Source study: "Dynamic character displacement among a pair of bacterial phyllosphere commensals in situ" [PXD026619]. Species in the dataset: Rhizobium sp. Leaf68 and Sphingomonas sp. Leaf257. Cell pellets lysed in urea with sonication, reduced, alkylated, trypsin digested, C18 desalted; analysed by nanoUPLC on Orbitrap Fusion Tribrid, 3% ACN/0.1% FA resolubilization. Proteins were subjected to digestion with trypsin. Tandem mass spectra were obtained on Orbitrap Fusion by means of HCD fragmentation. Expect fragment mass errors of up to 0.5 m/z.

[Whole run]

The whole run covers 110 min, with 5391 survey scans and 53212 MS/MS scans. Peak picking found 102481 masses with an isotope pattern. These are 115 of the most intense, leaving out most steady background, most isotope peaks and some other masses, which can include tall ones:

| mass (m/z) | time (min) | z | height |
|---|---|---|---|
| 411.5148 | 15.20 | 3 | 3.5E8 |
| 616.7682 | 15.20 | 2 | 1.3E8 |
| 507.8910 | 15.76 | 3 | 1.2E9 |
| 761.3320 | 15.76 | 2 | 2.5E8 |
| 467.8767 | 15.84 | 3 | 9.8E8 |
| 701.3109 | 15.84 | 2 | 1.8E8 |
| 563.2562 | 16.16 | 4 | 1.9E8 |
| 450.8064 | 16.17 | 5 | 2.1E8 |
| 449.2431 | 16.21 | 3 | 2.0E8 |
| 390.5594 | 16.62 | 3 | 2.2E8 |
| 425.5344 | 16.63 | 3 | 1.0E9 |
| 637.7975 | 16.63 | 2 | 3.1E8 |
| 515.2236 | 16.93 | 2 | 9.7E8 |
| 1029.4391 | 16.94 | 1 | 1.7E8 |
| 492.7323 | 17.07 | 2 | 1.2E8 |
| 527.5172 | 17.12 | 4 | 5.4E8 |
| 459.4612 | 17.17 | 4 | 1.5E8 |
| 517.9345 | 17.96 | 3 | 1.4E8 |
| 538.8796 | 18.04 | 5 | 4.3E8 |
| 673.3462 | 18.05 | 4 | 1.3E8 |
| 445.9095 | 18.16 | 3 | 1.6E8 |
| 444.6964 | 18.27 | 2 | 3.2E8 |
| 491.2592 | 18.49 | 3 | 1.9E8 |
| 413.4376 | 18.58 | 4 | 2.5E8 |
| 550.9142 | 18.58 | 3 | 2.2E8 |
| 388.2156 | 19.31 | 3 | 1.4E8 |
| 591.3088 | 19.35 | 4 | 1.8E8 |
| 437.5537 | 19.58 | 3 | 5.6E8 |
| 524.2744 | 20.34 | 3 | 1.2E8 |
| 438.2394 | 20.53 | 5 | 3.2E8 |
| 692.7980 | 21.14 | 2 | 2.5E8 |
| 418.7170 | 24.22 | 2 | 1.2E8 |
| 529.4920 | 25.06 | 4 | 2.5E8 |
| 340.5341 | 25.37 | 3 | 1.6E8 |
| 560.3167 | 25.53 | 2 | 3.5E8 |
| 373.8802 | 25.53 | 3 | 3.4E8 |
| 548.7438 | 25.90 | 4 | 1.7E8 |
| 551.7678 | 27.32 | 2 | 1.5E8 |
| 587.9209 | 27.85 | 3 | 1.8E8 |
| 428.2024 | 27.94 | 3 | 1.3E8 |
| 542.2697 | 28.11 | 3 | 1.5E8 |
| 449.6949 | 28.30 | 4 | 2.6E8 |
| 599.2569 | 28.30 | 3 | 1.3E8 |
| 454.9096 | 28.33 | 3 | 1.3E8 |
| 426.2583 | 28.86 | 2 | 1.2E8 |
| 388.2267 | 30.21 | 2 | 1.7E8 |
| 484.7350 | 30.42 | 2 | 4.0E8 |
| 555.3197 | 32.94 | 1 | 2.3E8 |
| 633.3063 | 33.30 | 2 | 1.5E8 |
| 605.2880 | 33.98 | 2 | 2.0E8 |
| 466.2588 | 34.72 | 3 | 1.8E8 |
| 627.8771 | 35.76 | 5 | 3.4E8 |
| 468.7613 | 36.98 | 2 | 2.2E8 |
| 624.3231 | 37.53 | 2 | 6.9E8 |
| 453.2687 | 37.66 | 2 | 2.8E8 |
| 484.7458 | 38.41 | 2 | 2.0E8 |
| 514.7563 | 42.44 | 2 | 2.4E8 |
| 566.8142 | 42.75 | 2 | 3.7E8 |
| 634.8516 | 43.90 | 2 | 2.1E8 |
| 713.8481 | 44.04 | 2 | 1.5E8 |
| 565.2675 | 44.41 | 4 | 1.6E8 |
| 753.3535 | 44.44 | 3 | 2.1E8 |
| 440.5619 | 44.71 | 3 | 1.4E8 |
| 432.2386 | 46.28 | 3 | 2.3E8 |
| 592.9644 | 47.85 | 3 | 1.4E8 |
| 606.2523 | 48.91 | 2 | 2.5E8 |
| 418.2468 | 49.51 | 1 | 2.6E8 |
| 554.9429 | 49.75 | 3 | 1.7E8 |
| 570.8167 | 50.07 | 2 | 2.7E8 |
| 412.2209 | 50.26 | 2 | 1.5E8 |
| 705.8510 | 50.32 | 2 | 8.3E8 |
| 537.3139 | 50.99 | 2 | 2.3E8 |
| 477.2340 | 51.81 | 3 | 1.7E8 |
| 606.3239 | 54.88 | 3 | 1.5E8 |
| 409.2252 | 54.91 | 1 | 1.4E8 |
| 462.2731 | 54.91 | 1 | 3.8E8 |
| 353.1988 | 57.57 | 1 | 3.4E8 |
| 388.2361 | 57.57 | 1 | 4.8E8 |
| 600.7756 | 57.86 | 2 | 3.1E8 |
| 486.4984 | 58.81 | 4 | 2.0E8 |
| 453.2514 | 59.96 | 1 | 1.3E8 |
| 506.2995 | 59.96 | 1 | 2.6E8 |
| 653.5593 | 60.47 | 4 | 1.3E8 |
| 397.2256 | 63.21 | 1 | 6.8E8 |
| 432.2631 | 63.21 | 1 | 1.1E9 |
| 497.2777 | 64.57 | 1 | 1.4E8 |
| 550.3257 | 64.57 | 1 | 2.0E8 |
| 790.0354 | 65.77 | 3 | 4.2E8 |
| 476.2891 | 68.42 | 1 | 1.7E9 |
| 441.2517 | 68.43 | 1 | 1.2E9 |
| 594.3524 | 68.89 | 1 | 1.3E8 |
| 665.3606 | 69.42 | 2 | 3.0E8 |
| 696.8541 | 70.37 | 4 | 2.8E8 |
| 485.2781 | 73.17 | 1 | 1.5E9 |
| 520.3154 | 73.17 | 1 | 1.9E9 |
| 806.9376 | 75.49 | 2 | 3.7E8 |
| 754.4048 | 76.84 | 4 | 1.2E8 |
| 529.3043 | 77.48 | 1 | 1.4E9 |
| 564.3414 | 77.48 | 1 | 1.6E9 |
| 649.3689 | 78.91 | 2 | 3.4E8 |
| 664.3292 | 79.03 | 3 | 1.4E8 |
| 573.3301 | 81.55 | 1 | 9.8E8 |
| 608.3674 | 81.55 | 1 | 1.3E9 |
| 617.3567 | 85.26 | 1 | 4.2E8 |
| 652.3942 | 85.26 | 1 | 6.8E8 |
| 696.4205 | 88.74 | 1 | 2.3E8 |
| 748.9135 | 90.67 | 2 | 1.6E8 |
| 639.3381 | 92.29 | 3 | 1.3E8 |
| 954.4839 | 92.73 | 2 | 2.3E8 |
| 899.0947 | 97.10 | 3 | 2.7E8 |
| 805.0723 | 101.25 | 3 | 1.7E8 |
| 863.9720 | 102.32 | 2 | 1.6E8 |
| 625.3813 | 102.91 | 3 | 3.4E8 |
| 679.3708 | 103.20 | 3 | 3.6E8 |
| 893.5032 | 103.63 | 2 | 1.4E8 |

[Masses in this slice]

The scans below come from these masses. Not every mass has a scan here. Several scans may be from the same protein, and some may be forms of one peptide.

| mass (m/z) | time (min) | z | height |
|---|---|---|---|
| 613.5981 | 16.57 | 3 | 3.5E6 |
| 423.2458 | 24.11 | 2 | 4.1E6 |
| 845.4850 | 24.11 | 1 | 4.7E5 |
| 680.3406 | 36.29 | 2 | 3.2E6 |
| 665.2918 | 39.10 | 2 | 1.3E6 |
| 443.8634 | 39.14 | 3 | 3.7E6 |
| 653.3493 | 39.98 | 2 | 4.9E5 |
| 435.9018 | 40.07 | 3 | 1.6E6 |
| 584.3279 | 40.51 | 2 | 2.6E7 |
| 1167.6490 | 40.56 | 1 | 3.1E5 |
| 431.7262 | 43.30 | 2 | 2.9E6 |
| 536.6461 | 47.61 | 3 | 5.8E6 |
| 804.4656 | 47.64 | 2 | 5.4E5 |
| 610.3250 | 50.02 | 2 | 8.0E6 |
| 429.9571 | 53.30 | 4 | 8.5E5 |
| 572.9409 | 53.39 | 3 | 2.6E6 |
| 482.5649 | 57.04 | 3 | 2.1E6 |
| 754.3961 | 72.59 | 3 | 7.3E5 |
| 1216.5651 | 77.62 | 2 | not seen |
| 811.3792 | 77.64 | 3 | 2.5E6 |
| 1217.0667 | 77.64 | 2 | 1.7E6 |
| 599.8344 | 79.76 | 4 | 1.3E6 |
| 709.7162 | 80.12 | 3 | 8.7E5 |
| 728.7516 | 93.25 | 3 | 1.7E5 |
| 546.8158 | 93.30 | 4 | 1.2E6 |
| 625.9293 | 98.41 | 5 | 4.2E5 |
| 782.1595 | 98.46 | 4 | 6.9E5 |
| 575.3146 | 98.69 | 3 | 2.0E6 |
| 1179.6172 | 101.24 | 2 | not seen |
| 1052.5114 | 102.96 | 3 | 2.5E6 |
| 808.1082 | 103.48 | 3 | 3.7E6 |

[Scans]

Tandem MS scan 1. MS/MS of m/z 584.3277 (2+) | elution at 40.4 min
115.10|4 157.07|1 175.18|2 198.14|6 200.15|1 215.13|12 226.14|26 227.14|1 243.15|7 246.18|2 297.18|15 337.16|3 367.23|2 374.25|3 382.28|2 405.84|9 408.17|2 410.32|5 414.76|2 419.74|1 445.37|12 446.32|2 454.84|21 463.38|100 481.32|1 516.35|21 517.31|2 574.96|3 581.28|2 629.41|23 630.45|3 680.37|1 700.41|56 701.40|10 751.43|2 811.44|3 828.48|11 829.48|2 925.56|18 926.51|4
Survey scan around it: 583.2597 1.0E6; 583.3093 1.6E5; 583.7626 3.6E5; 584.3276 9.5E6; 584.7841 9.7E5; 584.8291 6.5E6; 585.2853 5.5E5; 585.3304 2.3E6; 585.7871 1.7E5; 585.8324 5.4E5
Sequence: LEPQALAAQAR
How sure: 0.99
Could also be: n/a
Protein: Phosphatase (N4G62_00815, A0ABU5LKX6, Sphingomonas sanguinis)
Matched peaks:
175.18 → y1
215.13 → a2
226.14 → b2-NH3
243.15 → b2
246.18 → y2
374.25 → y3
445.37 → y4
446.32 → y4 iso1
463.38 → y9++
516.35 → y5
517.31 → y5 iso1
629.41 → y6
630.45 → y6 iso1
700.41 → y7
701.40 → y7 iso1
811.44 → y8-NH3
828.48 → y8
829.48 → y8 iso1
925.56 → y9
926.51 → y9 iso1

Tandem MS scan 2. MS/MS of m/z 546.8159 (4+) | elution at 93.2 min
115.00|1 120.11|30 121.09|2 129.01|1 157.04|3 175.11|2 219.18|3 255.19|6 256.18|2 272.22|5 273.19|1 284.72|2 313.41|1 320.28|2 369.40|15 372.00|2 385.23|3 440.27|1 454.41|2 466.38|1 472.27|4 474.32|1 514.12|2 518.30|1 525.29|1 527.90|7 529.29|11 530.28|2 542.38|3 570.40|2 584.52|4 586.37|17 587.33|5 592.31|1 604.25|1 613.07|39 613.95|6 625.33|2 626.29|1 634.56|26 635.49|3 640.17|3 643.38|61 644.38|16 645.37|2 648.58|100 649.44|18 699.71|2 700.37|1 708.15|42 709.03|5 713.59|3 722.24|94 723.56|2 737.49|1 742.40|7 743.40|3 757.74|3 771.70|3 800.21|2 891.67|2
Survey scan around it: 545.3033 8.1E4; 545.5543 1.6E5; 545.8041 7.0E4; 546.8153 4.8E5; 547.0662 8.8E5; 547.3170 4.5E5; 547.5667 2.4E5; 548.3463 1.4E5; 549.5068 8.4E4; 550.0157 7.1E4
Sequence: RVLRPDGLFLGAFVGGGSLPR
How sure: 0.99
Could also be: n/a
Protein: Methyltransferase domain-containing protein (N4G62_08200, A0ABU5LPY6, Sphingomonas sanguinis)
Matched peaks:
120.11 → imm(F)
157.04 → y1-H2O
255.19 → y2-NH3
272.22 → y2
369.40 → b6++ or b3
385.23 → y3
472.27 → y4
529.29 → y5
530.28 → y5 iso1
542.38 → p-H2O++++
584.52 → b10++
586.37 → y6
587.33 → y6 iso1
613.07 → b11++
643.38 → y7
644.38 → y7 iso1
648.58 → b12++
722.24 → b13++
742.40 → y8
743.40 → y8 iso1
771.70 → b14++

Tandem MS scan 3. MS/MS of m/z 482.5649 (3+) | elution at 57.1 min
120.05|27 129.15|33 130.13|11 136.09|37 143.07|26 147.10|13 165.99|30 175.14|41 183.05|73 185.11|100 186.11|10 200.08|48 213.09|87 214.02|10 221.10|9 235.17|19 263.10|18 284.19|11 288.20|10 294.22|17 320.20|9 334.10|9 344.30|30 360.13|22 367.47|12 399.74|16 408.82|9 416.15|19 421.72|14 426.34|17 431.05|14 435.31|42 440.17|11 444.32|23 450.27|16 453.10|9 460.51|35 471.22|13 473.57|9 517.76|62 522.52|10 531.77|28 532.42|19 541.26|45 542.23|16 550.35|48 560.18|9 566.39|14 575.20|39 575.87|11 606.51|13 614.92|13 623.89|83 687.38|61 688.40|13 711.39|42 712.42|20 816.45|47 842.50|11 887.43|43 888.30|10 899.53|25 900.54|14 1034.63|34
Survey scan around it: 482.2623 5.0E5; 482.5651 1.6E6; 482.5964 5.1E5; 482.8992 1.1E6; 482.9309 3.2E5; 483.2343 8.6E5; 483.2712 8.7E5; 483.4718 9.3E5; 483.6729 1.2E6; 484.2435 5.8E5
Sequence: AQPDFAEHDFLR
How sure: 0.99
Could also be: n/a
Protein: Methyltransferase domain-containing protein (N4G62_08200, A0ABU5LPY6, Sphingomonas sanguinis)
Matched peaks:
120.05 → imm(F)
175.14 → y1
200.08 → b2
288.20 → y2
344.30 → y5++
399.74 → y6-H2O++
408.82 → y6++
435.31 → y3
444.32 → y7++
517.76 → y8++
541.26 → b5-H2O
550.35 → y4
575.20 → y9++
623.89 → y10++
687.38 → y5
688.40 → y5 iso1
816.45 → y6
887.43 → y7
888.30 → y7 iso1
1034.63 → y8

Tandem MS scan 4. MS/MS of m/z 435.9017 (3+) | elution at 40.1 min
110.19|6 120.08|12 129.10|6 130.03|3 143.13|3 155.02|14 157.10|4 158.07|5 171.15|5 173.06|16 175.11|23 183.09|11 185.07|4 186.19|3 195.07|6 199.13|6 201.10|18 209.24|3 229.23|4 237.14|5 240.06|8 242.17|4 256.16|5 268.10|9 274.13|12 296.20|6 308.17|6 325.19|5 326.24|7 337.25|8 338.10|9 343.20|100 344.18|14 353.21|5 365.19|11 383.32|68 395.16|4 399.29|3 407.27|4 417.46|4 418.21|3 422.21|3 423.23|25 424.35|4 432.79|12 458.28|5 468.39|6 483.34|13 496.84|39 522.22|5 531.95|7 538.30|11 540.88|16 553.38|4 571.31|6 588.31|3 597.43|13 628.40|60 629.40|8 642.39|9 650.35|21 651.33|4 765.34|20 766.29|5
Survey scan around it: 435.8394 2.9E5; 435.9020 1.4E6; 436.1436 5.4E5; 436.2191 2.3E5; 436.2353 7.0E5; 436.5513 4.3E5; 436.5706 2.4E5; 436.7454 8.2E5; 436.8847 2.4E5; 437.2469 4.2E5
Sequence: EAIGAVHGLDPAR
How sure: 0.99
Could also be: n/a
Protein: Histidinol-phosphate aminotransferase (hisC, A0ABU5LQZ7, Sphingomonas sanguinis)
Matched peaks:
110.19 → imm(H)
157.10 → y1-H2O
173.06 → a2
175.11 → y1
183.09 → b2-H2O
201.10 → b2
296.20 → b3-H2O
325.19 → y3-H2O
343.20 → y3
353.21 → b4-H2O
383.32 → y7++
432.79 → y8++
458.28 → y4
468.39 → y9++
496.84 → y10++
571.31 → y5
628.40 → y6
629.40 → y6 iso1
765.34 → y7
766.29 → y7 iso1

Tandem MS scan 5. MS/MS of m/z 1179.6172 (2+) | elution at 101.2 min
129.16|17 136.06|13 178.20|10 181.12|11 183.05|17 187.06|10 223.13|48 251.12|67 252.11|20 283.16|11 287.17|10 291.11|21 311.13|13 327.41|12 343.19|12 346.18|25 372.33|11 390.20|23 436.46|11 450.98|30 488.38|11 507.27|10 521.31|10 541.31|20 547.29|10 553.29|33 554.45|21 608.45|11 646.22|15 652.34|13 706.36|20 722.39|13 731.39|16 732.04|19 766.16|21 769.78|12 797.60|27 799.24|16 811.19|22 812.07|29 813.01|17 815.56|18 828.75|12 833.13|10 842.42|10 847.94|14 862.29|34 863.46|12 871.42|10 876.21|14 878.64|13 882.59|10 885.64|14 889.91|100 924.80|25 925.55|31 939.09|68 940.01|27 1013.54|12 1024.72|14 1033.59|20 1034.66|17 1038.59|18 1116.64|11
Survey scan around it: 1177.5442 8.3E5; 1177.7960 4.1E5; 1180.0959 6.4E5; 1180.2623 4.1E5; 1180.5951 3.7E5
Sequence: no confident match

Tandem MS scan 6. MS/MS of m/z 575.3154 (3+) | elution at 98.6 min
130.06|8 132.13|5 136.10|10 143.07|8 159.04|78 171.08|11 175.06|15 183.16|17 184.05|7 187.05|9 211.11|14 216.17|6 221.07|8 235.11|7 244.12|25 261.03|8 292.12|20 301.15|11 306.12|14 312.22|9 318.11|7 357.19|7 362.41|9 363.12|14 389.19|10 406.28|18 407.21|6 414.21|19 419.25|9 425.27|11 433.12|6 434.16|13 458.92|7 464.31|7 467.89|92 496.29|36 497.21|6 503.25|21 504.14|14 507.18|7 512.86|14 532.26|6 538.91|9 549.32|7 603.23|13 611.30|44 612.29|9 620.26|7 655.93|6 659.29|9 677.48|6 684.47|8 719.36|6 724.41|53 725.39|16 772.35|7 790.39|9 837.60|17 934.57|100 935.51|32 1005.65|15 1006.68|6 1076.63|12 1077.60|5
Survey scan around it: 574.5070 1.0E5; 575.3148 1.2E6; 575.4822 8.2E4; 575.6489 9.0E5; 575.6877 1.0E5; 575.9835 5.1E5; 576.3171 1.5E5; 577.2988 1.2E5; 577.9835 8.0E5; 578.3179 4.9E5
Sequence: IGWGYAAAPIIDALHR
How sure: 0.99
Could also be: n/a
Protein: Histidinol-phosphate aminotransferase (hisC, A0ABU5LQZ7, Sphingomonas sanguinis)
Matched peaks:
136.10 → imm(Y)
143.07 → a2
159.04 → imm(W)
171.08 → b2
175.06 → y1
306.12 → y5++
312.22 → y2
357.19 → b3
414.21 → b4
419.25 → y7++
425.27 → y3
458.92 → y8-H2O++
467.89 → y8++
496.29 → y4
497.21 → y4 iso1
503.25 → y9++
538.91 → y10++
549.32 → a5
611.30 → y5
612.29 → y5 iso1
655.93 → y12++
684.47 → y13++
719.36 → b7
724.41 → y6
725.39 → y6 iso1
772.35 → b8-H2O
790.39 → b8
837.60 → y7
934.57 → y8
935.51 → y8 iso1
1005.65 → y9
1006.68 → y9 iso1
1076.63 → y10
1077.60 → y10 iso1

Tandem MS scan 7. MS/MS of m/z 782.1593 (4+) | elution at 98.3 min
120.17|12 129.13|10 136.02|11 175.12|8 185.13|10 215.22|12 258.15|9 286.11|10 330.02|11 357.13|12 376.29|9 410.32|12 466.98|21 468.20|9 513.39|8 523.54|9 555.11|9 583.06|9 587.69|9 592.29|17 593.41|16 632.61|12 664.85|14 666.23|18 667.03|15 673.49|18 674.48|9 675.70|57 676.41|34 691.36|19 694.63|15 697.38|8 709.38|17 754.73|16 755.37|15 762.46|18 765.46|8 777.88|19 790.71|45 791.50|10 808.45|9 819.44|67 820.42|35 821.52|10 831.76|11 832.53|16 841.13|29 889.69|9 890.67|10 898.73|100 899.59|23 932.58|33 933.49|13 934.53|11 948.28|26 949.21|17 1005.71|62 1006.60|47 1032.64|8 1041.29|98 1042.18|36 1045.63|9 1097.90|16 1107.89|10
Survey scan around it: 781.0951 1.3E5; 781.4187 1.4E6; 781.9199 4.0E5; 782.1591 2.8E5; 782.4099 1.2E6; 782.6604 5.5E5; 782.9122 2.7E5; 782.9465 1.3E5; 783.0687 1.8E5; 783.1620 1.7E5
Sequence: RVGAEPVVVADHDYATDVDAILGAVTDKTK
How sure: 0.99
Could also be: n/a
Protein: a variant or close relative of Histidinol-phosphate aminotransferase (hisC, A0ABU5LQZ7, Sphingomonas sanguinis)
Matched peaks:
129.13 → a1 or y1-H2O
136.02 → imm(Y)
376.29 → y3
410.32 → y8++
466.98 → y9++
513.39 → b5
523.54 → y10++
592.29 → y5
632.61 → b18+++ or y18+++
673.49 → b13++
691.36 → y6
709.38 → b7
762.46 → y7
777.88 → p-H2O++++
790.71 → b15++
808.45 → b8
819.44 → y8
820.42 → y8 iso1
841.13 → b16++
898.73 → b17++
932.58 → y9
933.49 → y9 iso1
948.28 → b18++ or y18++
1005.71 → b19++
1041.29 → b20++
1045.63 → y10

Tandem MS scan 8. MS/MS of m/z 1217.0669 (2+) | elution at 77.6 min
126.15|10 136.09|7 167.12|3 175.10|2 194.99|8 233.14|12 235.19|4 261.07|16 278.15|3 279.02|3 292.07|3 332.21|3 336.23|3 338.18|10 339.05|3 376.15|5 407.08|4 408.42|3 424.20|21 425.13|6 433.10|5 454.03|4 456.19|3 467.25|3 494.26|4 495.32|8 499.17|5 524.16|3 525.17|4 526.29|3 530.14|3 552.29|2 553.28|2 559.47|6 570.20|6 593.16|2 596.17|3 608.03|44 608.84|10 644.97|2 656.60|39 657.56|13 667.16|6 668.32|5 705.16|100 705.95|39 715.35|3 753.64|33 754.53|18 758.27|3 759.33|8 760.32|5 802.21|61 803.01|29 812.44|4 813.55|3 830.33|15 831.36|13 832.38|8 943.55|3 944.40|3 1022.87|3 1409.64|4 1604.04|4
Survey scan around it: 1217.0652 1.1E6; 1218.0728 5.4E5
Sequence: GYDPYYAPPPPPPVYQYEYR with an M+1 precursor
How sure: 0.99
Could also be: n/a
Protein: Glycine zipper domain-containing protein (HKX05_04930, A0A7Y7QVF8, Sphingomonas sanguinis)
Matched peaks:
136.09 → imm(Y)
175.10 → y1
336.23 → b3
338.18 → y2
433.10 → b4
467.25 → y3
596.17 → b5
656.60 → y10++
705.16 → y11++
753.64 → y12++
758.27 → y5
759.33 → b6
760.32 → b6 iso1
802.21 → y13++
812.44 → b7-H2O
813.55 → b7-H2O iso1
830.33 → b7

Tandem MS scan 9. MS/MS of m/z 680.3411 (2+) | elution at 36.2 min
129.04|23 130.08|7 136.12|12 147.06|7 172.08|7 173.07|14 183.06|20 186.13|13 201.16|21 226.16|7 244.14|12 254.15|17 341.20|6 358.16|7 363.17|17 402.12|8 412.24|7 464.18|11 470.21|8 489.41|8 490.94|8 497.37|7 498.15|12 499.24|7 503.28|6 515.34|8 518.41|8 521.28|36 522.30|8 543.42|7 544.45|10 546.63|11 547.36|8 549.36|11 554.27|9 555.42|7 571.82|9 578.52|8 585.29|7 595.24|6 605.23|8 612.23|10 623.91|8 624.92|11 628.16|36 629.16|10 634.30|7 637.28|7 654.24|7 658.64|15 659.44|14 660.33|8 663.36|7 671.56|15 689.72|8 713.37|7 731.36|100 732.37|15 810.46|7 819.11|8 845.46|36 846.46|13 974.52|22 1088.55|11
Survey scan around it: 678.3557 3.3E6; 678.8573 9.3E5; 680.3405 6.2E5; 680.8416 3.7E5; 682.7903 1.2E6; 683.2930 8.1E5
Sequence: LSANENPLGTSEK
How sure: 0.99
Could also be: n/a
Protein: Histidinol-phosphate aminotransferase (hisC, A0ABU5LQZ7, Sphingomonas sanguinis)
Matched peaks:
129.04 → y1-H2O
147.06 → y1
173.07 → a2
183.06 → b2-H2O
201.16 → b2
244.14 → a3
254.15 → b3-H2O
358.16 → a4
363.17 → y3
464.18 → y4
497.37 → b5-H2O
498.15 → b5-NH3
503.28 → y5-H2O
515.34 → b5
521.28 → y5
522.30 → y5 iso1
612.23 → b6-NH3
623.91 → y12++
634.30 → y6
671.56 → p-H2O++
713.37 → y7-H2O
731.36 → y7
732.37 → y7 iso1
845.46 → y8
846.46 → y8 iso1
974.52 → y9
1088.55 → y10

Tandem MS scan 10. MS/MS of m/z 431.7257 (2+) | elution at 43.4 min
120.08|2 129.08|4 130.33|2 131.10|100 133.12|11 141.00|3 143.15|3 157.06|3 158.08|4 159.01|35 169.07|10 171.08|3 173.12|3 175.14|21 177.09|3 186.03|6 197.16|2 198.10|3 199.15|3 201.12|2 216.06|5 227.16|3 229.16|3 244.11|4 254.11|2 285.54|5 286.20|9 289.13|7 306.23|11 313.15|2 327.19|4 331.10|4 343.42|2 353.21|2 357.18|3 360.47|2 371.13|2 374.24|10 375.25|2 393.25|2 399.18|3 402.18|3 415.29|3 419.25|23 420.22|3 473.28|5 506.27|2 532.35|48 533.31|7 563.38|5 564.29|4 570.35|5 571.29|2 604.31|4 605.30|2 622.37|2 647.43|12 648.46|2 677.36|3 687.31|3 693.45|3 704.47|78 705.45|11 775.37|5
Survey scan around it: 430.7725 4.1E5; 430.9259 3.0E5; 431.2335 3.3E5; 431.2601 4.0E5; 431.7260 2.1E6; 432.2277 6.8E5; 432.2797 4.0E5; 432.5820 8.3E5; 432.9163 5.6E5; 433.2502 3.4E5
Sequence: SAGDLLMR
How sure: 0.99
Could also be: n/a
Protein: Methyltransferase domain-containing protein (N4G62_08200, A0ABU5LPY6, Sphingomonas sanguinis)
Matched peaks:
131.10 → a2
141.00 → b2-H2O
158.08 → y1-NH3
159.01 → b2
175.14 → y1
198.10 → b3-H2O
216.06 → b3
289.13 → y2-NH3
306.23 → y2
313.15 → b4-H2O
331.10 → b4
402.18 → y3-NH3
419.25 → y3
420.22 → y3 iso1
532.35 → y4
533.31 → y4 iso1
647.43 → y5
648.46 → y5 iso1
687.31 → y6-NH3
704.47 → y6
705.45 → y6 iso1
775.37 → y7

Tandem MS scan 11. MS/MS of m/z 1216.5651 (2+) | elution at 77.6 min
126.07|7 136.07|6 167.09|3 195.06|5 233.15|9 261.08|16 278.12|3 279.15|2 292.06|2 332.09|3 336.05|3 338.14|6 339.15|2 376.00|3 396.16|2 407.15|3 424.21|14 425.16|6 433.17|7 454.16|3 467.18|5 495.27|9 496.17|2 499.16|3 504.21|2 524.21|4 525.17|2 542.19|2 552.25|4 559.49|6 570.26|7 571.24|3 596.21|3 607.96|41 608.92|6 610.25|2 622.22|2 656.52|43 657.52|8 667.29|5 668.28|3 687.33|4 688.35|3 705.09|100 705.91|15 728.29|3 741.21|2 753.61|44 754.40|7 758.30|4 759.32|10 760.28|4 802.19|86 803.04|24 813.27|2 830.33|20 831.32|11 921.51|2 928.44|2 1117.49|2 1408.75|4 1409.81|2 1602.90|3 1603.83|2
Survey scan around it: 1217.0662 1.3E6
Sequence: GYDPYYAPPPPPPVYQYEYR
How sure: 0.99
Could also be: n/a
Protein: Glycine zipper domain-containing protein (HKX05_04930, A0A7Y7QVF8, Sphingomonas sanguinis)
Matched peaks:
136.07 → imm(Y)
336.05 → b3
338.14 → y2
433.17 → b4
467.18 → y3
596.21 → b5
656.52 → y10++
705.09 → y11++
753.61 → y12++
758.30 → y5
759.32 → b6
760.28 → b6 iso1
802.19 → y13++
830.33 → b7
831.32 → b7 iso1
921.51 → y6
1117.49 → y8
1408.75 → y11
1409.81 → y11 iso1
1602.90 → y13
1603.83 → y13 iso1

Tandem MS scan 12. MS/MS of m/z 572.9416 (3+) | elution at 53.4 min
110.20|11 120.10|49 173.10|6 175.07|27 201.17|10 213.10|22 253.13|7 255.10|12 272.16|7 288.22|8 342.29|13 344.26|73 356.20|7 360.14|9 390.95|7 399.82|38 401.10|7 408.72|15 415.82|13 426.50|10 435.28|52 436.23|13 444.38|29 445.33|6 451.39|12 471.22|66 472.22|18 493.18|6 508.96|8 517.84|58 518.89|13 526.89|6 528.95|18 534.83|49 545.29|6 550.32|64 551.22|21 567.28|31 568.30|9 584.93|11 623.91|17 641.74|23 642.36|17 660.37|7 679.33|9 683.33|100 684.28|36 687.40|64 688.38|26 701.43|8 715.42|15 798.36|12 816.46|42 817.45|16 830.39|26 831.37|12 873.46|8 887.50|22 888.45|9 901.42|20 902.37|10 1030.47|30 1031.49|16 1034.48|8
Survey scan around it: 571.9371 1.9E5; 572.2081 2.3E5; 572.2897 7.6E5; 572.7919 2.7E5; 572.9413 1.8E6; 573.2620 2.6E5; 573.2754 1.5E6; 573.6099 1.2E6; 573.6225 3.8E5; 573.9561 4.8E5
Against scan 3, this peptide measures about 271.13 Da heavier. Recurring here: scan 3's y5++, y6, y6++, y7, y7++, y8, y8++ and y10++. Moved by the same mass: scan 3's b2 to 471.22 (b4 here).
Sequence: DRAQPDFAEHDFLR
How sure: 0.99
Could also be: n/a
Protein: Methyltransferase domain-containing protein (N4G62_08200, A0ABU5LPY6, Sphingomonas sanguinis)
Matched peaks:
110.20 → imm(H)
120.10 → imm(F)
175.07 → y1
255.10 → b2-NH3
272.16 → b2
288.22 → y2
342.29 → b6++
344.26 → y5++
408.72 → y6++
415.82 → b7++
435.28 → y3
436.23 → y3 iso1
444.38 → y7++
451.39 → b8++
471.22 → b4
472.22 → b4 iso1
517.84 → y8++
534.83 → y13+++
550.32 → y4
567.28 → p-H2O+++
623.91 → y10++
641.74 → b11++
683.33 → b6
684.28 → b6 iso1
687.40 → y5
688.38 → y5 iso1
715.42 → b12++
798.36 → y6-H2O
816.46 → y6
817.45 → y6 iso1
830.39 → b7
831.37 → b7 iso1
873.46 → a8
887.50 → y7
888.45 → y7 iso1
901.42 → b8
902.37 → b8 iso1
1030.47 → b9
1031.49 → b9 iso1
1034.48 → y8

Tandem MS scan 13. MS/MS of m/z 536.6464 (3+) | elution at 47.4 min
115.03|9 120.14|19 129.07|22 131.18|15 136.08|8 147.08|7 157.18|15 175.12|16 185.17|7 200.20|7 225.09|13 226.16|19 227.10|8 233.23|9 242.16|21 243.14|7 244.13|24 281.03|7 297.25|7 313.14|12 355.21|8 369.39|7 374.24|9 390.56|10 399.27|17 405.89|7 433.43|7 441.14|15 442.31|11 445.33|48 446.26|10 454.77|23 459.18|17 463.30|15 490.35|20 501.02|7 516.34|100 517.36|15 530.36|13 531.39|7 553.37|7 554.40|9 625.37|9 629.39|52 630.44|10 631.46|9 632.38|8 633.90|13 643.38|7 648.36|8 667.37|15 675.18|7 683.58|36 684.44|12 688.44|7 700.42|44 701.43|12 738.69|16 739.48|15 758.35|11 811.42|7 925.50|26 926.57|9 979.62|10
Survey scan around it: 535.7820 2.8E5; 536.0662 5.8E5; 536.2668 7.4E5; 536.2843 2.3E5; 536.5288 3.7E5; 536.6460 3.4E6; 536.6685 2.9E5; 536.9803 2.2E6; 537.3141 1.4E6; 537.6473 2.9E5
Compared with scan 1, this peptide measures about 440.28 Da heavier. Shared peaks include that scan's y1, y3, y4, y5, y6, y7, y9 and y9++.
Sequence: IQAKLEPQALAAQAR
How sure: 0.99
Could also be: n/a
Protein: Phosphatase (N4G62_00815, A0ABU5LKX6, Sphingomonas sanguinis)
Matched peaks:
157.18 → y1-H2O or b3++
175.12 → y1
225.09 → b2-NH3
242.16 → b2
313.14 → b3
374.24 → y3
405.89 → y8-H2O++
445.33 → y4
446.26 → y4 iso1
463.30 → y9++
490.35 → b9++
516.34 → y5
517.36 → y5 iso1
554.40 → b5
629.39 → y6
630.44 → y6 iso1
648.36 → y12++
683.58 → b6 or y13++
700.42 → y7
701.43 → y7 iso1
811.42 → y8-NH3
925.50 → y9
926.57 → y9 iso1
979.62 → b9

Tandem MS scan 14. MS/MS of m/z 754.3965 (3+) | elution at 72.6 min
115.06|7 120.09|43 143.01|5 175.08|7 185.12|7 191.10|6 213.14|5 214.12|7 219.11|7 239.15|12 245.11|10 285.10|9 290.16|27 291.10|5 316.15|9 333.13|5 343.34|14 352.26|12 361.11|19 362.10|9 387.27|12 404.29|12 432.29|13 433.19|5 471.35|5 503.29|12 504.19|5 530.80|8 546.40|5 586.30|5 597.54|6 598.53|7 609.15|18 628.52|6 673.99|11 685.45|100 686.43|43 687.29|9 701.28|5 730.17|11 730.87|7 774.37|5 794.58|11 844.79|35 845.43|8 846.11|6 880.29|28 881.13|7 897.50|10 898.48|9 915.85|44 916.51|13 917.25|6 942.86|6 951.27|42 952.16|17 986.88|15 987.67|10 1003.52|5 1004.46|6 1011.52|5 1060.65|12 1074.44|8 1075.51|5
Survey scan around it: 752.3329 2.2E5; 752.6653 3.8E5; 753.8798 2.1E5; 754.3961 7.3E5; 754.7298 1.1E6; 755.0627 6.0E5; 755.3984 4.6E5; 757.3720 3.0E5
Sequence: AAFAAAATQLERYPDPGATALR
How sure: 0.99
Could also be: n/a
Protein: Histidinol-phosphate aminotransferase (hisC, A0ABU5LQZ7, Sphingomonas sanguinis)
Matched peaks:
115.06 → a2
120.09 → imm(F)
143.01 → b2
175.08 → y1
290.16 → b3
361.11 → b4
404.29 → a5
432.29 → b5
503.29 → b6
504.19 → b6 iso1
530.80 → y10++
609.15 → y11++
685.45 → y7
686.43 → y7 iso1
730.17 → y13++
844.79 → y15++
880.29 → y16++
897.50 → y9
915.85 → y17++
916.51 → b10
951.27 → y18++
986.88 → y19++
1060.65 → y10

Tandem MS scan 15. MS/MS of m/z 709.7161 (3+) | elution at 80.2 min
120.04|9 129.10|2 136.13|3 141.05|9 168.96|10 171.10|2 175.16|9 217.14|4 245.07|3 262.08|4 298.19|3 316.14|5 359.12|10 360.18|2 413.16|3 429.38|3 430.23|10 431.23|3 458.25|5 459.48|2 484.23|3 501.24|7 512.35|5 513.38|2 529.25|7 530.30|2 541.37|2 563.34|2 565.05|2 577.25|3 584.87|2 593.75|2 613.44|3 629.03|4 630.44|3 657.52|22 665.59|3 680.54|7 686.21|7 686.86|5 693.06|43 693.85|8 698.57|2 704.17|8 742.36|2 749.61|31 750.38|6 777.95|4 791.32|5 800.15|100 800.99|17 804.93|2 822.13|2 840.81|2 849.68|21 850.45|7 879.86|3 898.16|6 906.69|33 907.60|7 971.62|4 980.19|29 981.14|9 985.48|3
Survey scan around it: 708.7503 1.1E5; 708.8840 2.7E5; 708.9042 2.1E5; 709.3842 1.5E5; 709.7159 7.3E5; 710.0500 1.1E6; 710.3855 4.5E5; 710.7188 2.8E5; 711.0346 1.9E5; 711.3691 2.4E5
Sequence: APFNVTIAGQNAAIEAIRDR
How sure: 0.99
Could also be: n/a
Protein: Histidinol-phosphate aminotransferase (hisC, A0ABU5LQZ7, Sphingomonas sanguinis)
Matched peaks:
120.04 → imm(F)
141.05 → a2
168.96 → b2
175.16 → y1
298.19 → b3-H2O
316.14 → b3
413.16 → b4-NH3
430.23 → b4
431.23 → b4 iso1
529.25 → b5
530.30 → b5 iso1
541.37 → y4-H2O
565.05 → y10++
657.52 → y12++
693.06 → y13++
749.61 → y14++ or b15++
800.15 → y15++
849.68 → y16++
906.69 → y17++
980.19 → y18++

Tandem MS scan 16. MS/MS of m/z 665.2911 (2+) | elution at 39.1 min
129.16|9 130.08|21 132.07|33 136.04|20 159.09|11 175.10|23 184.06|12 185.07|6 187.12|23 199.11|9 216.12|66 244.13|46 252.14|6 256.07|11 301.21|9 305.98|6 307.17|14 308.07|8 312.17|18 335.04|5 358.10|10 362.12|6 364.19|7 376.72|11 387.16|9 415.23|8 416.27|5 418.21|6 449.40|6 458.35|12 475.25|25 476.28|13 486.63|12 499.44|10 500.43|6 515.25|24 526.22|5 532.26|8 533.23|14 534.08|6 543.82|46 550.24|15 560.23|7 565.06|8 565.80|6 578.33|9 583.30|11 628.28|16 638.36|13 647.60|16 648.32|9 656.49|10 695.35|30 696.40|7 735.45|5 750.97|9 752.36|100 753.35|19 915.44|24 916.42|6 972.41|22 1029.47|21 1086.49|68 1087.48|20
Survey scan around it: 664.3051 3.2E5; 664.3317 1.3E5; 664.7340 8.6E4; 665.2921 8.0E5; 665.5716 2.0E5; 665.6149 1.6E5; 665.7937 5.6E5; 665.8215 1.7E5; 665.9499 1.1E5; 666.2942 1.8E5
Sequence: GWGGGYGGYYHR
How sure: 0.99
Could also be: n/a
Protein: Glycine zipper domain-containing protein (HKX05_04930, A0A7Y7QVF8, Sphingomonas sanguinis)
Matched peaks:
136.04 → imm(Y)
159.09 → imm(W)
175.10 → y1
216.12 → a2
244.13 → b2
301.21 → b3
312.17 → y2
358.10 → b4
376.72 → y6++
387.16 → a5
415.23 → b5
458.35 → y7++
475.25 → y3
515.25 → y9++
543.82 → y10++
550.24 → a6
560.23 → b6-H2O
578.33 → b6
638.36 → y4
656.49 → p-H2O++
695.35 → y5
696.40 → y5 iso1
735.45 → y6-NH3
752.36 → y6
753.35 → y6 iso1
915.44 → y7
916.42 → y7 iso1
972.41 → y8
1029.47 → y9
1086.49 → y10
1087.48 → y10 iso1

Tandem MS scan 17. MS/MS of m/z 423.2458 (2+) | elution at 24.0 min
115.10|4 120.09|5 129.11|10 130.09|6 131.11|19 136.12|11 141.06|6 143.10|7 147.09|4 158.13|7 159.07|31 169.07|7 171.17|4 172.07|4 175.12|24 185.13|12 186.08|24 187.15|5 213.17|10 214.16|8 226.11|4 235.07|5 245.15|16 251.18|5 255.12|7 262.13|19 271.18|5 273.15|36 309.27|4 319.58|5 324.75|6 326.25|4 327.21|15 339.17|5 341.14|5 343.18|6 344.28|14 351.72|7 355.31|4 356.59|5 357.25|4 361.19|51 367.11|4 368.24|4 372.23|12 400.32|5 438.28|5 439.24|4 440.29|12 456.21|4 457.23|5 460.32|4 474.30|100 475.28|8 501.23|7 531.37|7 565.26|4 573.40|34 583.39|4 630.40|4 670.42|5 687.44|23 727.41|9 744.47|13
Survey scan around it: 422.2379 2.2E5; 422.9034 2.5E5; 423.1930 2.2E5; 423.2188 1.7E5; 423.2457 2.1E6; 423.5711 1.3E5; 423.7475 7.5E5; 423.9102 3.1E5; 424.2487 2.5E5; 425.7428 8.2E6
Sequence: ASNVLVSR
How sure: 0.99
Could also be: n/a
Protein: Histidinol-phosphate aminotransferase (hisC, A0ABU5LQZ7, Sphingomonas sanguinis)
Matched peaks:
131.11 → a2
141.06 → b2-H2O
158.13 → y1-NH3
159.07 → b2
175.12 → y1
245.15 → a3 or y2-NH3
255.12 → b3-H2O
262.13 → y2
273.15 → b3
343.18 → y3-H2O
361.19 → y3
372.23 → b4
456.21 → y4-H2O
474.30 → y4
475.28 → y4 iso1
573.40 → y5
670.42 → y6-NH3
687.44 → y6

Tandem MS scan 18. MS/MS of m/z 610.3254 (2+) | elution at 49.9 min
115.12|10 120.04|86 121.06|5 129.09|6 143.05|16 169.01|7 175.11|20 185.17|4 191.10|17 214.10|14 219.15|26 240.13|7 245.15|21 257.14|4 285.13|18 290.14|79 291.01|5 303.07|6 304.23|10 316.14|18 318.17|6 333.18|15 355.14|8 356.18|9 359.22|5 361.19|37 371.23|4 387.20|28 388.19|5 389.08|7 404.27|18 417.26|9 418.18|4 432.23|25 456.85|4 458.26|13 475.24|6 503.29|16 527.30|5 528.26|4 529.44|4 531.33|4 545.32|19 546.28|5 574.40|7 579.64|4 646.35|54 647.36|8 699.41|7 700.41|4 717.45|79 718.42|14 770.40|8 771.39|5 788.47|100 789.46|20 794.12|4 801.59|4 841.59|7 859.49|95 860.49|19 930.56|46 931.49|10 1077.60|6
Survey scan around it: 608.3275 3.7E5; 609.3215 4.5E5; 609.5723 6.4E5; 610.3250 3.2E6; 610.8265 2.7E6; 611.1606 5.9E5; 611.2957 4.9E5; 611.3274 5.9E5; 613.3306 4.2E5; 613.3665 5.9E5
Relative to scan 14, this peptide measures about 1041.53 Da lighter. Recurring here: scan 14's b2, b3, b4, b5, b6 and y1. Moved by the same mass, divided by the ion's charge: that scan's y16++ to 359.22 (y6++ here).
Sequence: AAFAAAATQLER
How sure: 0.99
Could also be: n/a
Protein: Histidinol-phosphate aminotransferase (hisC, A0ABU5LQZ7, Sphingomonas sanguinis)
Matched peaks:
115.12 → a2
120.04 → imm(F)
143.05 → b2
175.11 → y1
290.14 → b3
304.23 → y2
333.18 → a4
359.22 → y6++
361.19 → b4
404.27 → a5
417.26 → y3
432.23 → b5
475.24 → a6
503.29 → b6
527.30 → y4-H2O
545.32 → y4
574.40 → b7
646.35 → y5
647.36 → y5 iso1
699.41 → y6-H2O
717.45 → y6
718.42 → y6 iso1
770.40 → y7-H2O
788.47 → y7
789.46 → y7 iso1
841.59 → y8-H2O
859.49 → y8
860.49 → y8 iso1
930.56 → y9
931.49 → y9 iso1
1077.60 → y10

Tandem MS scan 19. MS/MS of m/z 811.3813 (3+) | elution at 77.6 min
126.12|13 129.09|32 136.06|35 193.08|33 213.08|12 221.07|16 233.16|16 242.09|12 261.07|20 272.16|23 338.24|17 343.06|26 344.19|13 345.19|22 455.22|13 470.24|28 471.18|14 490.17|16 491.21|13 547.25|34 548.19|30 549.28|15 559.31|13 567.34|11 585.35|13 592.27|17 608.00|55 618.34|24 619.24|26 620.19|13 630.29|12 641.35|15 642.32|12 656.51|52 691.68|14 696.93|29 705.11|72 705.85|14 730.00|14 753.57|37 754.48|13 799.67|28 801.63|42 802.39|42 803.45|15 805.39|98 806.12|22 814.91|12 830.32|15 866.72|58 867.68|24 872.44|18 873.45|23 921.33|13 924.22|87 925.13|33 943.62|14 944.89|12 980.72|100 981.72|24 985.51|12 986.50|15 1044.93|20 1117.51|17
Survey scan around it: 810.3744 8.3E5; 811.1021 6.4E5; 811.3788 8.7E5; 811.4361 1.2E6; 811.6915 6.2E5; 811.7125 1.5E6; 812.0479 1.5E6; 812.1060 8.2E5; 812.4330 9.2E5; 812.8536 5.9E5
Same neutral mass as scan 11, at another charge and at about the same time. Shared peaks include scan 11's b7, y2, y6, y8, y10++, y11++, y12++ and y13++.
Sequence: GYDPYYAPPPPPPVYQYEYR
How sure: 0.99
Could also be: n/a
Protein: Glycine zipper domain-containing protein (HKX05_04930, A0A7Y7QVF8, Sphingomonas sanguinis)
Matched peaks:
136.06 → imm(Y)
193.08 → a2
221.07 → b2
338.24 → y2
559.31 → y8++
608.00 → y9++
630.29 → y4
656.51 → y10++
705.11 → y11++
753.57 → y12++
802.39 → y13++
805.39 → p-H2O+++
830.32 → b7
921.33 → y6
1117.51 → y8

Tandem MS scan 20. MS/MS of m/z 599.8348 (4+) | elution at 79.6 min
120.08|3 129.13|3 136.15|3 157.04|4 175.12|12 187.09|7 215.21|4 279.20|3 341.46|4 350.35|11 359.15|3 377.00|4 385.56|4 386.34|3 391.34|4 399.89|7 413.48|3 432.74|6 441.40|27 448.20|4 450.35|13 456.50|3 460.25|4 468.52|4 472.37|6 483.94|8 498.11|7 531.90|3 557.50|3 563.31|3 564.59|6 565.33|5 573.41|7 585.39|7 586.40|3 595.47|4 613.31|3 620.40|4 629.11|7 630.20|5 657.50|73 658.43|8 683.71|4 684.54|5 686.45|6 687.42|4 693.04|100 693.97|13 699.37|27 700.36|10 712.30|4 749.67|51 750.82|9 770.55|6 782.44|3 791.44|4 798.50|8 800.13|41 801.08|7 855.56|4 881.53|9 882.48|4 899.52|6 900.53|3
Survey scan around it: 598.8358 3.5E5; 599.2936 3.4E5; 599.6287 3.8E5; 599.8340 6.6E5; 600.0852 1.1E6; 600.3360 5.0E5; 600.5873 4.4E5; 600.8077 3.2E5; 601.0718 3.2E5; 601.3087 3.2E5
Relative to scan 15, the neutral mass is about 269.18 Da heavier. The peaks in common include scan 15's y1, y12++, y13++ and y15++. Moved by the same mass: that scan's b3 to 585.39 (b5 here), b4 to 699.37 (b6 here), b5 to 798.50 (b7 here).
Sequence: IRAPFNVTIAGQNAAIEAIRDR
How sure: 0.99
Could also be: n/a
Protein: Histidinol-phosphate aminotransferase (hisC, A0ABU5LQZ7, Sphingomonas sanguinis)
Matched peaks:
120.08 → imm(F)
175.12 → y1
350.35 → b6++
441.40 → b8-H2O++
450.35 → b8++
585.39 → b5
586.40 → b5 iso1
657.50 → y12++
693.04 → y13++
699.37 → b6
700.36 → b6 iso1
749.67 → y14++
798.50 → b7
800.13 → y15++
881.53 → b8-H2O
899.52 → b8
900.53 → b8 iso1

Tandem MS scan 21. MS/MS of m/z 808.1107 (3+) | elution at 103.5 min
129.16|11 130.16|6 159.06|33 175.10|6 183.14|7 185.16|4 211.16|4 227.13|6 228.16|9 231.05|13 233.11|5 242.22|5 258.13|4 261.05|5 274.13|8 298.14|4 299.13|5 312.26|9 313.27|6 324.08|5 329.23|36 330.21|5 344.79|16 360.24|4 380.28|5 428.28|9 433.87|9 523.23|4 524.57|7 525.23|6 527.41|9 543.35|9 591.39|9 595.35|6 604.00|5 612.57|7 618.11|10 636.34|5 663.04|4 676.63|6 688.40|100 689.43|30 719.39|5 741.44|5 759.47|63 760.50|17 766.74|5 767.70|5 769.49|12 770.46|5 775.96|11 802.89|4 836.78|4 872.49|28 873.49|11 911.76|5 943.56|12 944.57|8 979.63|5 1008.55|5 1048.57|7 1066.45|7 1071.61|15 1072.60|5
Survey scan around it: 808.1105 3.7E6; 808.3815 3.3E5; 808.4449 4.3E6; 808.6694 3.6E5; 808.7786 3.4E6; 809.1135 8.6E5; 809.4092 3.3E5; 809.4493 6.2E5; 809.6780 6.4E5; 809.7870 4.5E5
Sequence: TELKAPEPISWVQAIAPYVPGR
How sure: 0.99
Could also be: n/a
Protein: Histidinol-phosphate aminotransferase (hisC, A0ABU5LQZ7, Sphingomonas sanguinis)
Matched peaks:
159.06 → imm(W)
175.10 → y1
231.05 → b2
329.23 → y3
344.79 → y6++
380.28 → y7++
428.28 → y4
433.87 → b8++
543.35 → b5
591.39 → y5
618.11 → b11-H2O++
676.63 → b12++
688.40 → y6
689.43 → y6 iso1
759.47 → y7
760.50 → y7 iso1
769.49 → b7
770.46 → b7 iso1
775.96 → b14++
872.49 → y8
873.49 → y8 iso1
943.56 → y9
944.57 → y9 iso1
979.63 → b9
1048.57 → b10-H2O
1066.45 → b10
1071.61 → y10
1072.60 → y10 iso1

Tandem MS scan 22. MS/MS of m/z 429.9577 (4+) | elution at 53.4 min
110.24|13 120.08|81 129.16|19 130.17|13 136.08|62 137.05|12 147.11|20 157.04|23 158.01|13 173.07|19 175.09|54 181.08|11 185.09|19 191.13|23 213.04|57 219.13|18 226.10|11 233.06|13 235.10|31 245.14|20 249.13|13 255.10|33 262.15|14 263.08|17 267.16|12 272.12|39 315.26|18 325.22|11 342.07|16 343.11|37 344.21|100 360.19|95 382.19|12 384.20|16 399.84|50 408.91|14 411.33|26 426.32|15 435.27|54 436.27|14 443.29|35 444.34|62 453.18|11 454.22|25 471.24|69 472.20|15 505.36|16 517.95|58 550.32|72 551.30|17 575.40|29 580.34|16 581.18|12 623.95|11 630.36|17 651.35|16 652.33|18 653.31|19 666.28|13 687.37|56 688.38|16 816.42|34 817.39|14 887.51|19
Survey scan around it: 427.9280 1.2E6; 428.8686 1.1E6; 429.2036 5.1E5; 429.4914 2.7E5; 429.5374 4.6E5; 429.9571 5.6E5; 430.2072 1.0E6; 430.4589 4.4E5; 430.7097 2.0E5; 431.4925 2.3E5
Same neutral mass as scan 12, at another charge and at about the same time. Recurring here: scan 12's y5, y5++, y6, y6++, y7, y7++, y8++ and y10++.
Sequence: DRAQPDFAEHDFLR
How sure: 0.99
Could also be: n/a
Protein: Methyltransferase domain-containing protein (N4G62_08200, A0ABU5LPY6, Sphingomonas sanguinis)
Matched peaks:
120.08 → imm(F)
175.09 → y1
255.10 → b2-NH3
272.12 → b2
315.26 → a3
325.22 → b3-H2O
343.11 → b3
344.21 → y5++
408.91 → y6++
435.27 → y3
436.27 → y3 iso1
444.34 → y7++
453.18 → b4-H2O
454.22 → b4-NH3
471.24 → b4
472.20 → b4 iso1
517.95 → y8++
550.32 → y4
575.40 → y9++ or b10-H2O++
623.95 → y10++
666.28 → b6-NH3
687.37 → y5
688.38 → y5 iso1
816.42 → y6
817.39 → y6 iso1
887.51 → y7

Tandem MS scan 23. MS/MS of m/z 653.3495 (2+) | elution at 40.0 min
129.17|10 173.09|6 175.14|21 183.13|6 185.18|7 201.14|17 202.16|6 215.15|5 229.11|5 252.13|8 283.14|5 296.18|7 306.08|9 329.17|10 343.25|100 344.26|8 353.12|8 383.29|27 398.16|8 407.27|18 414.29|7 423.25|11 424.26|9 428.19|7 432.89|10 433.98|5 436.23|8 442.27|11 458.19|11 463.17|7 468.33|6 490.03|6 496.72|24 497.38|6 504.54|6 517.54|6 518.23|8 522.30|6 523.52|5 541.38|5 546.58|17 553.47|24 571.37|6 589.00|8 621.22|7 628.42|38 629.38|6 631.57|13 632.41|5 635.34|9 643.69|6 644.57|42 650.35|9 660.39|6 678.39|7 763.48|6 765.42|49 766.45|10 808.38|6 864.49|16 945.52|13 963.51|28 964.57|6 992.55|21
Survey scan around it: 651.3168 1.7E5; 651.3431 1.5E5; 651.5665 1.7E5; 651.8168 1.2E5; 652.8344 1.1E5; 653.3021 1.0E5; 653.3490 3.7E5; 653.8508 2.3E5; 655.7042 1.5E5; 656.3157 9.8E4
The same neutral mass as scan 4, at another charge and at about the same time. Shared peaks include scan 4's y4, y5, y6, y7, y7++, y8++, y9++ and y10++.
Sequence: EAIGAVHGLDPAR
How sure: 0.99
Could also be: n/a
Protein: Histidinol-phosphate aminotransferase (hisC, A0ABU5LQZ7, Sphingomonas sanguinis)
Matched peaks:
173.09 → a2
175.14 → y1
183.13 → b2-H2O
201.14 → b2
229.11 → y2-NH3
296.18 → b3-H2O
343.25 → y3
353.12 → b4-H2O
383.29 → y7++
414.29 → a5
432.89 → y8++
442.27 → b5
458.19 → y4
468.33 → y9++
496.72 → y10++
541.38 → b6
553.47 → y11++
571.37 → y5
589.00 → y12++
628.42 → y6
629.38 → y6 iso1
644.57 → p-H2O++
650.35 → a7
660.39 → b7-H2O
678.39 → b7
765.42 → y7
766.45 → y7 iso1
864.49 → y8
945.52 → b10-H2O
963.51 → b10
964.57 → b10 iso1
992.55 → y10

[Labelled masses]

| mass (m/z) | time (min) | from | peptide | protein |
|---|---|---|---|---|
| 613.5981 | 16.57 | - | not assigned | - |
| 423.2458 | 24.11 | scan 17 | ASNVLVSR | hisC |
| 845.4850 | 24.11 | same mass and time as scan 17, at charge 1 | ASNVLVSR | hisC |
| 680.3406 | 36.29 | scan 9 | LSANENPLGTSEK | hisC |
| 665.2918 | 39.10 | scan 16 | GWGGGYGGYYHR | Glycine zipper domain-containing protein (A0A7Y7QVF8) |
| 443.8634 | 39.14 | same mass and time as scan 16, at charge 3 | GWGGGYGGYYHR | Glycine zipper domain-containing protein (A0A7Y7QVF8) |
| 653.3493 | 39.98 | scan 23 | EAIGAVHGLDPAR | hisC |
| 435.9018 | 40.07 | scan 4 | EAIGAVHGLDPAR | hisC |
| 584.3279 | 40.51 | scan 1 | LEPQALAAQAR | Phosphatase (A0ABU5LKX6) |
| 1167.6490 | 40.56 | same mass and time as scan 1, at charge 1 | LEPQALAAQAR | Phosphatase (A0ABU5LKX6) |
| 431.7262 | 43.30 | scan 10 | SAGDLLMR | Methyltransferase domain-containing protein (A0ABU5LPY6) |
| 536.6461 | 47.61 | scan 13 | IQAKLEPQALAAQAR | Phosphatase (A0ABU5LKX6) |
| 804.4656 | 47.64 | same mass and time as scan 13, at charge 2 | IQAKLEPQALAAQAR | Phosphatase (A0ABU5LKX6) |
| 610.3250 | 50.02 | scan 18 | AAFAAAATQLER | hisC |
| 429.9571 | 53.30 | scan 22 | DRAQPDFAEHDFLR | Methyltransferase domain-containing protein (A0ABU5LPY6) |
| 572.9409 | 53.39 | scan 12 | DRAQPDFAEHDFLR | Methyltransferase domain-containing protein (A0ABU5LPY6) |
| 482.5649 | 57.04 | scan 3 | AQPDFAEHDFLR | Methyltransferase domain-containing protein (A0ABU5LPY6) |
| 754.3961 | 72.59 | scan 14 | AAFAAAATQLERYPDPGATALR | hisC |
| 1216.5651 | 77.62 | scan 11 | GYDPYYAPPPPPPVYQYEYR | Glycine zipper domain-containing protein (A0A7Y7QVF8) |
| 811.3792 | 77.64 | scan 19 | GYDPYYAPPPPPPVYQYEYR | Glycine zipper domain-containing protein (A0A7Y7QVF8) |
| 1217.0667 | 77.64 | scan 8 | GYDPYYAPPPPPPVYQYEYR with an M+1 precursor | Glycine zipper domain-containing protein (A0A7Y7QVF8) |
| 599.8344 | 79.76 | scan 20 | IRAPFNVTIAGQNAAIEAIRDR | hisC |
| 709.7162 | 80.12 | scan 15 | APFNVTIAGQNAAIEAIRDR | hisC |
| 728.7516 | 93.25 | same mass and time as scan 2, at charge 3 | RVLRPDGLFLGAFVGGGSLPR | Methyltransferase domain-containing protein (A0ABU5LPY6) |
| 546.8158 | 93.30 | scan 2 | RVLRPDGLFLGAFVGGGSLPR | Methyltransferase domain-containing protein (A0ABU5LPY6) |
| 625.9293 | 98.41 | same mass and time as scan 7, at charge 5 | RVGAEPVVVADHDYATDVDAILGAVTDKTK | a variant or close relative of hisC |
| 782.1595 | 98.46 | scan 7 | RVGAEPVVVADHDYATDVDAILGAVTDKTK | a variant or close relative of hisC |
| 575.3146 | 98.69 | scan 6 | IGWGYAAAPIIDALHR | hisC |
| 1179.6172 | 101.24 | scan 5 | not assigned | - |
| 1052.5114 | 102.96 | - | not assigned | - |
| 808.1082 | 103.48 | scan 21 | TELKAPEPISWVQAIAPYVPGR | hisC |

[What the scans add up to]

- Scans 1 and 13: 2 peptides of Phosphatase (N4G62_00815, A0ABU5LKX6, Sphingomonas sanguinis). These scans cover residues 24-38 of its 83 residues.
- Scans 2, 3, 10, 12 and 22: 4 peptides of Methyltransferase domain-containing protein (N4G62_08200, A0ABU5LPY6, Sphingomonas sanguinis). These scans cover residues 15-28, 121-141 and 166-173 of its 280 residues.
- Scans 4, 6, 7, 9, 14, 15, 17, 18, 20, 21 and 23: 10 peptides of Histidinol-phosphate aminotransferase (hisC, A0ABU5LQZ7, Sphingomonas sanguinis) or of its close relatives.
- Scans 8, 11, 16 and 19: 2 peptides of Glycine zipper domain-containing protein (HKX05_04930, A0A7Y7QVF8, Sphingomonas sanguinis). These scans cover residues 33-44 and 85-104 of its 130 residues.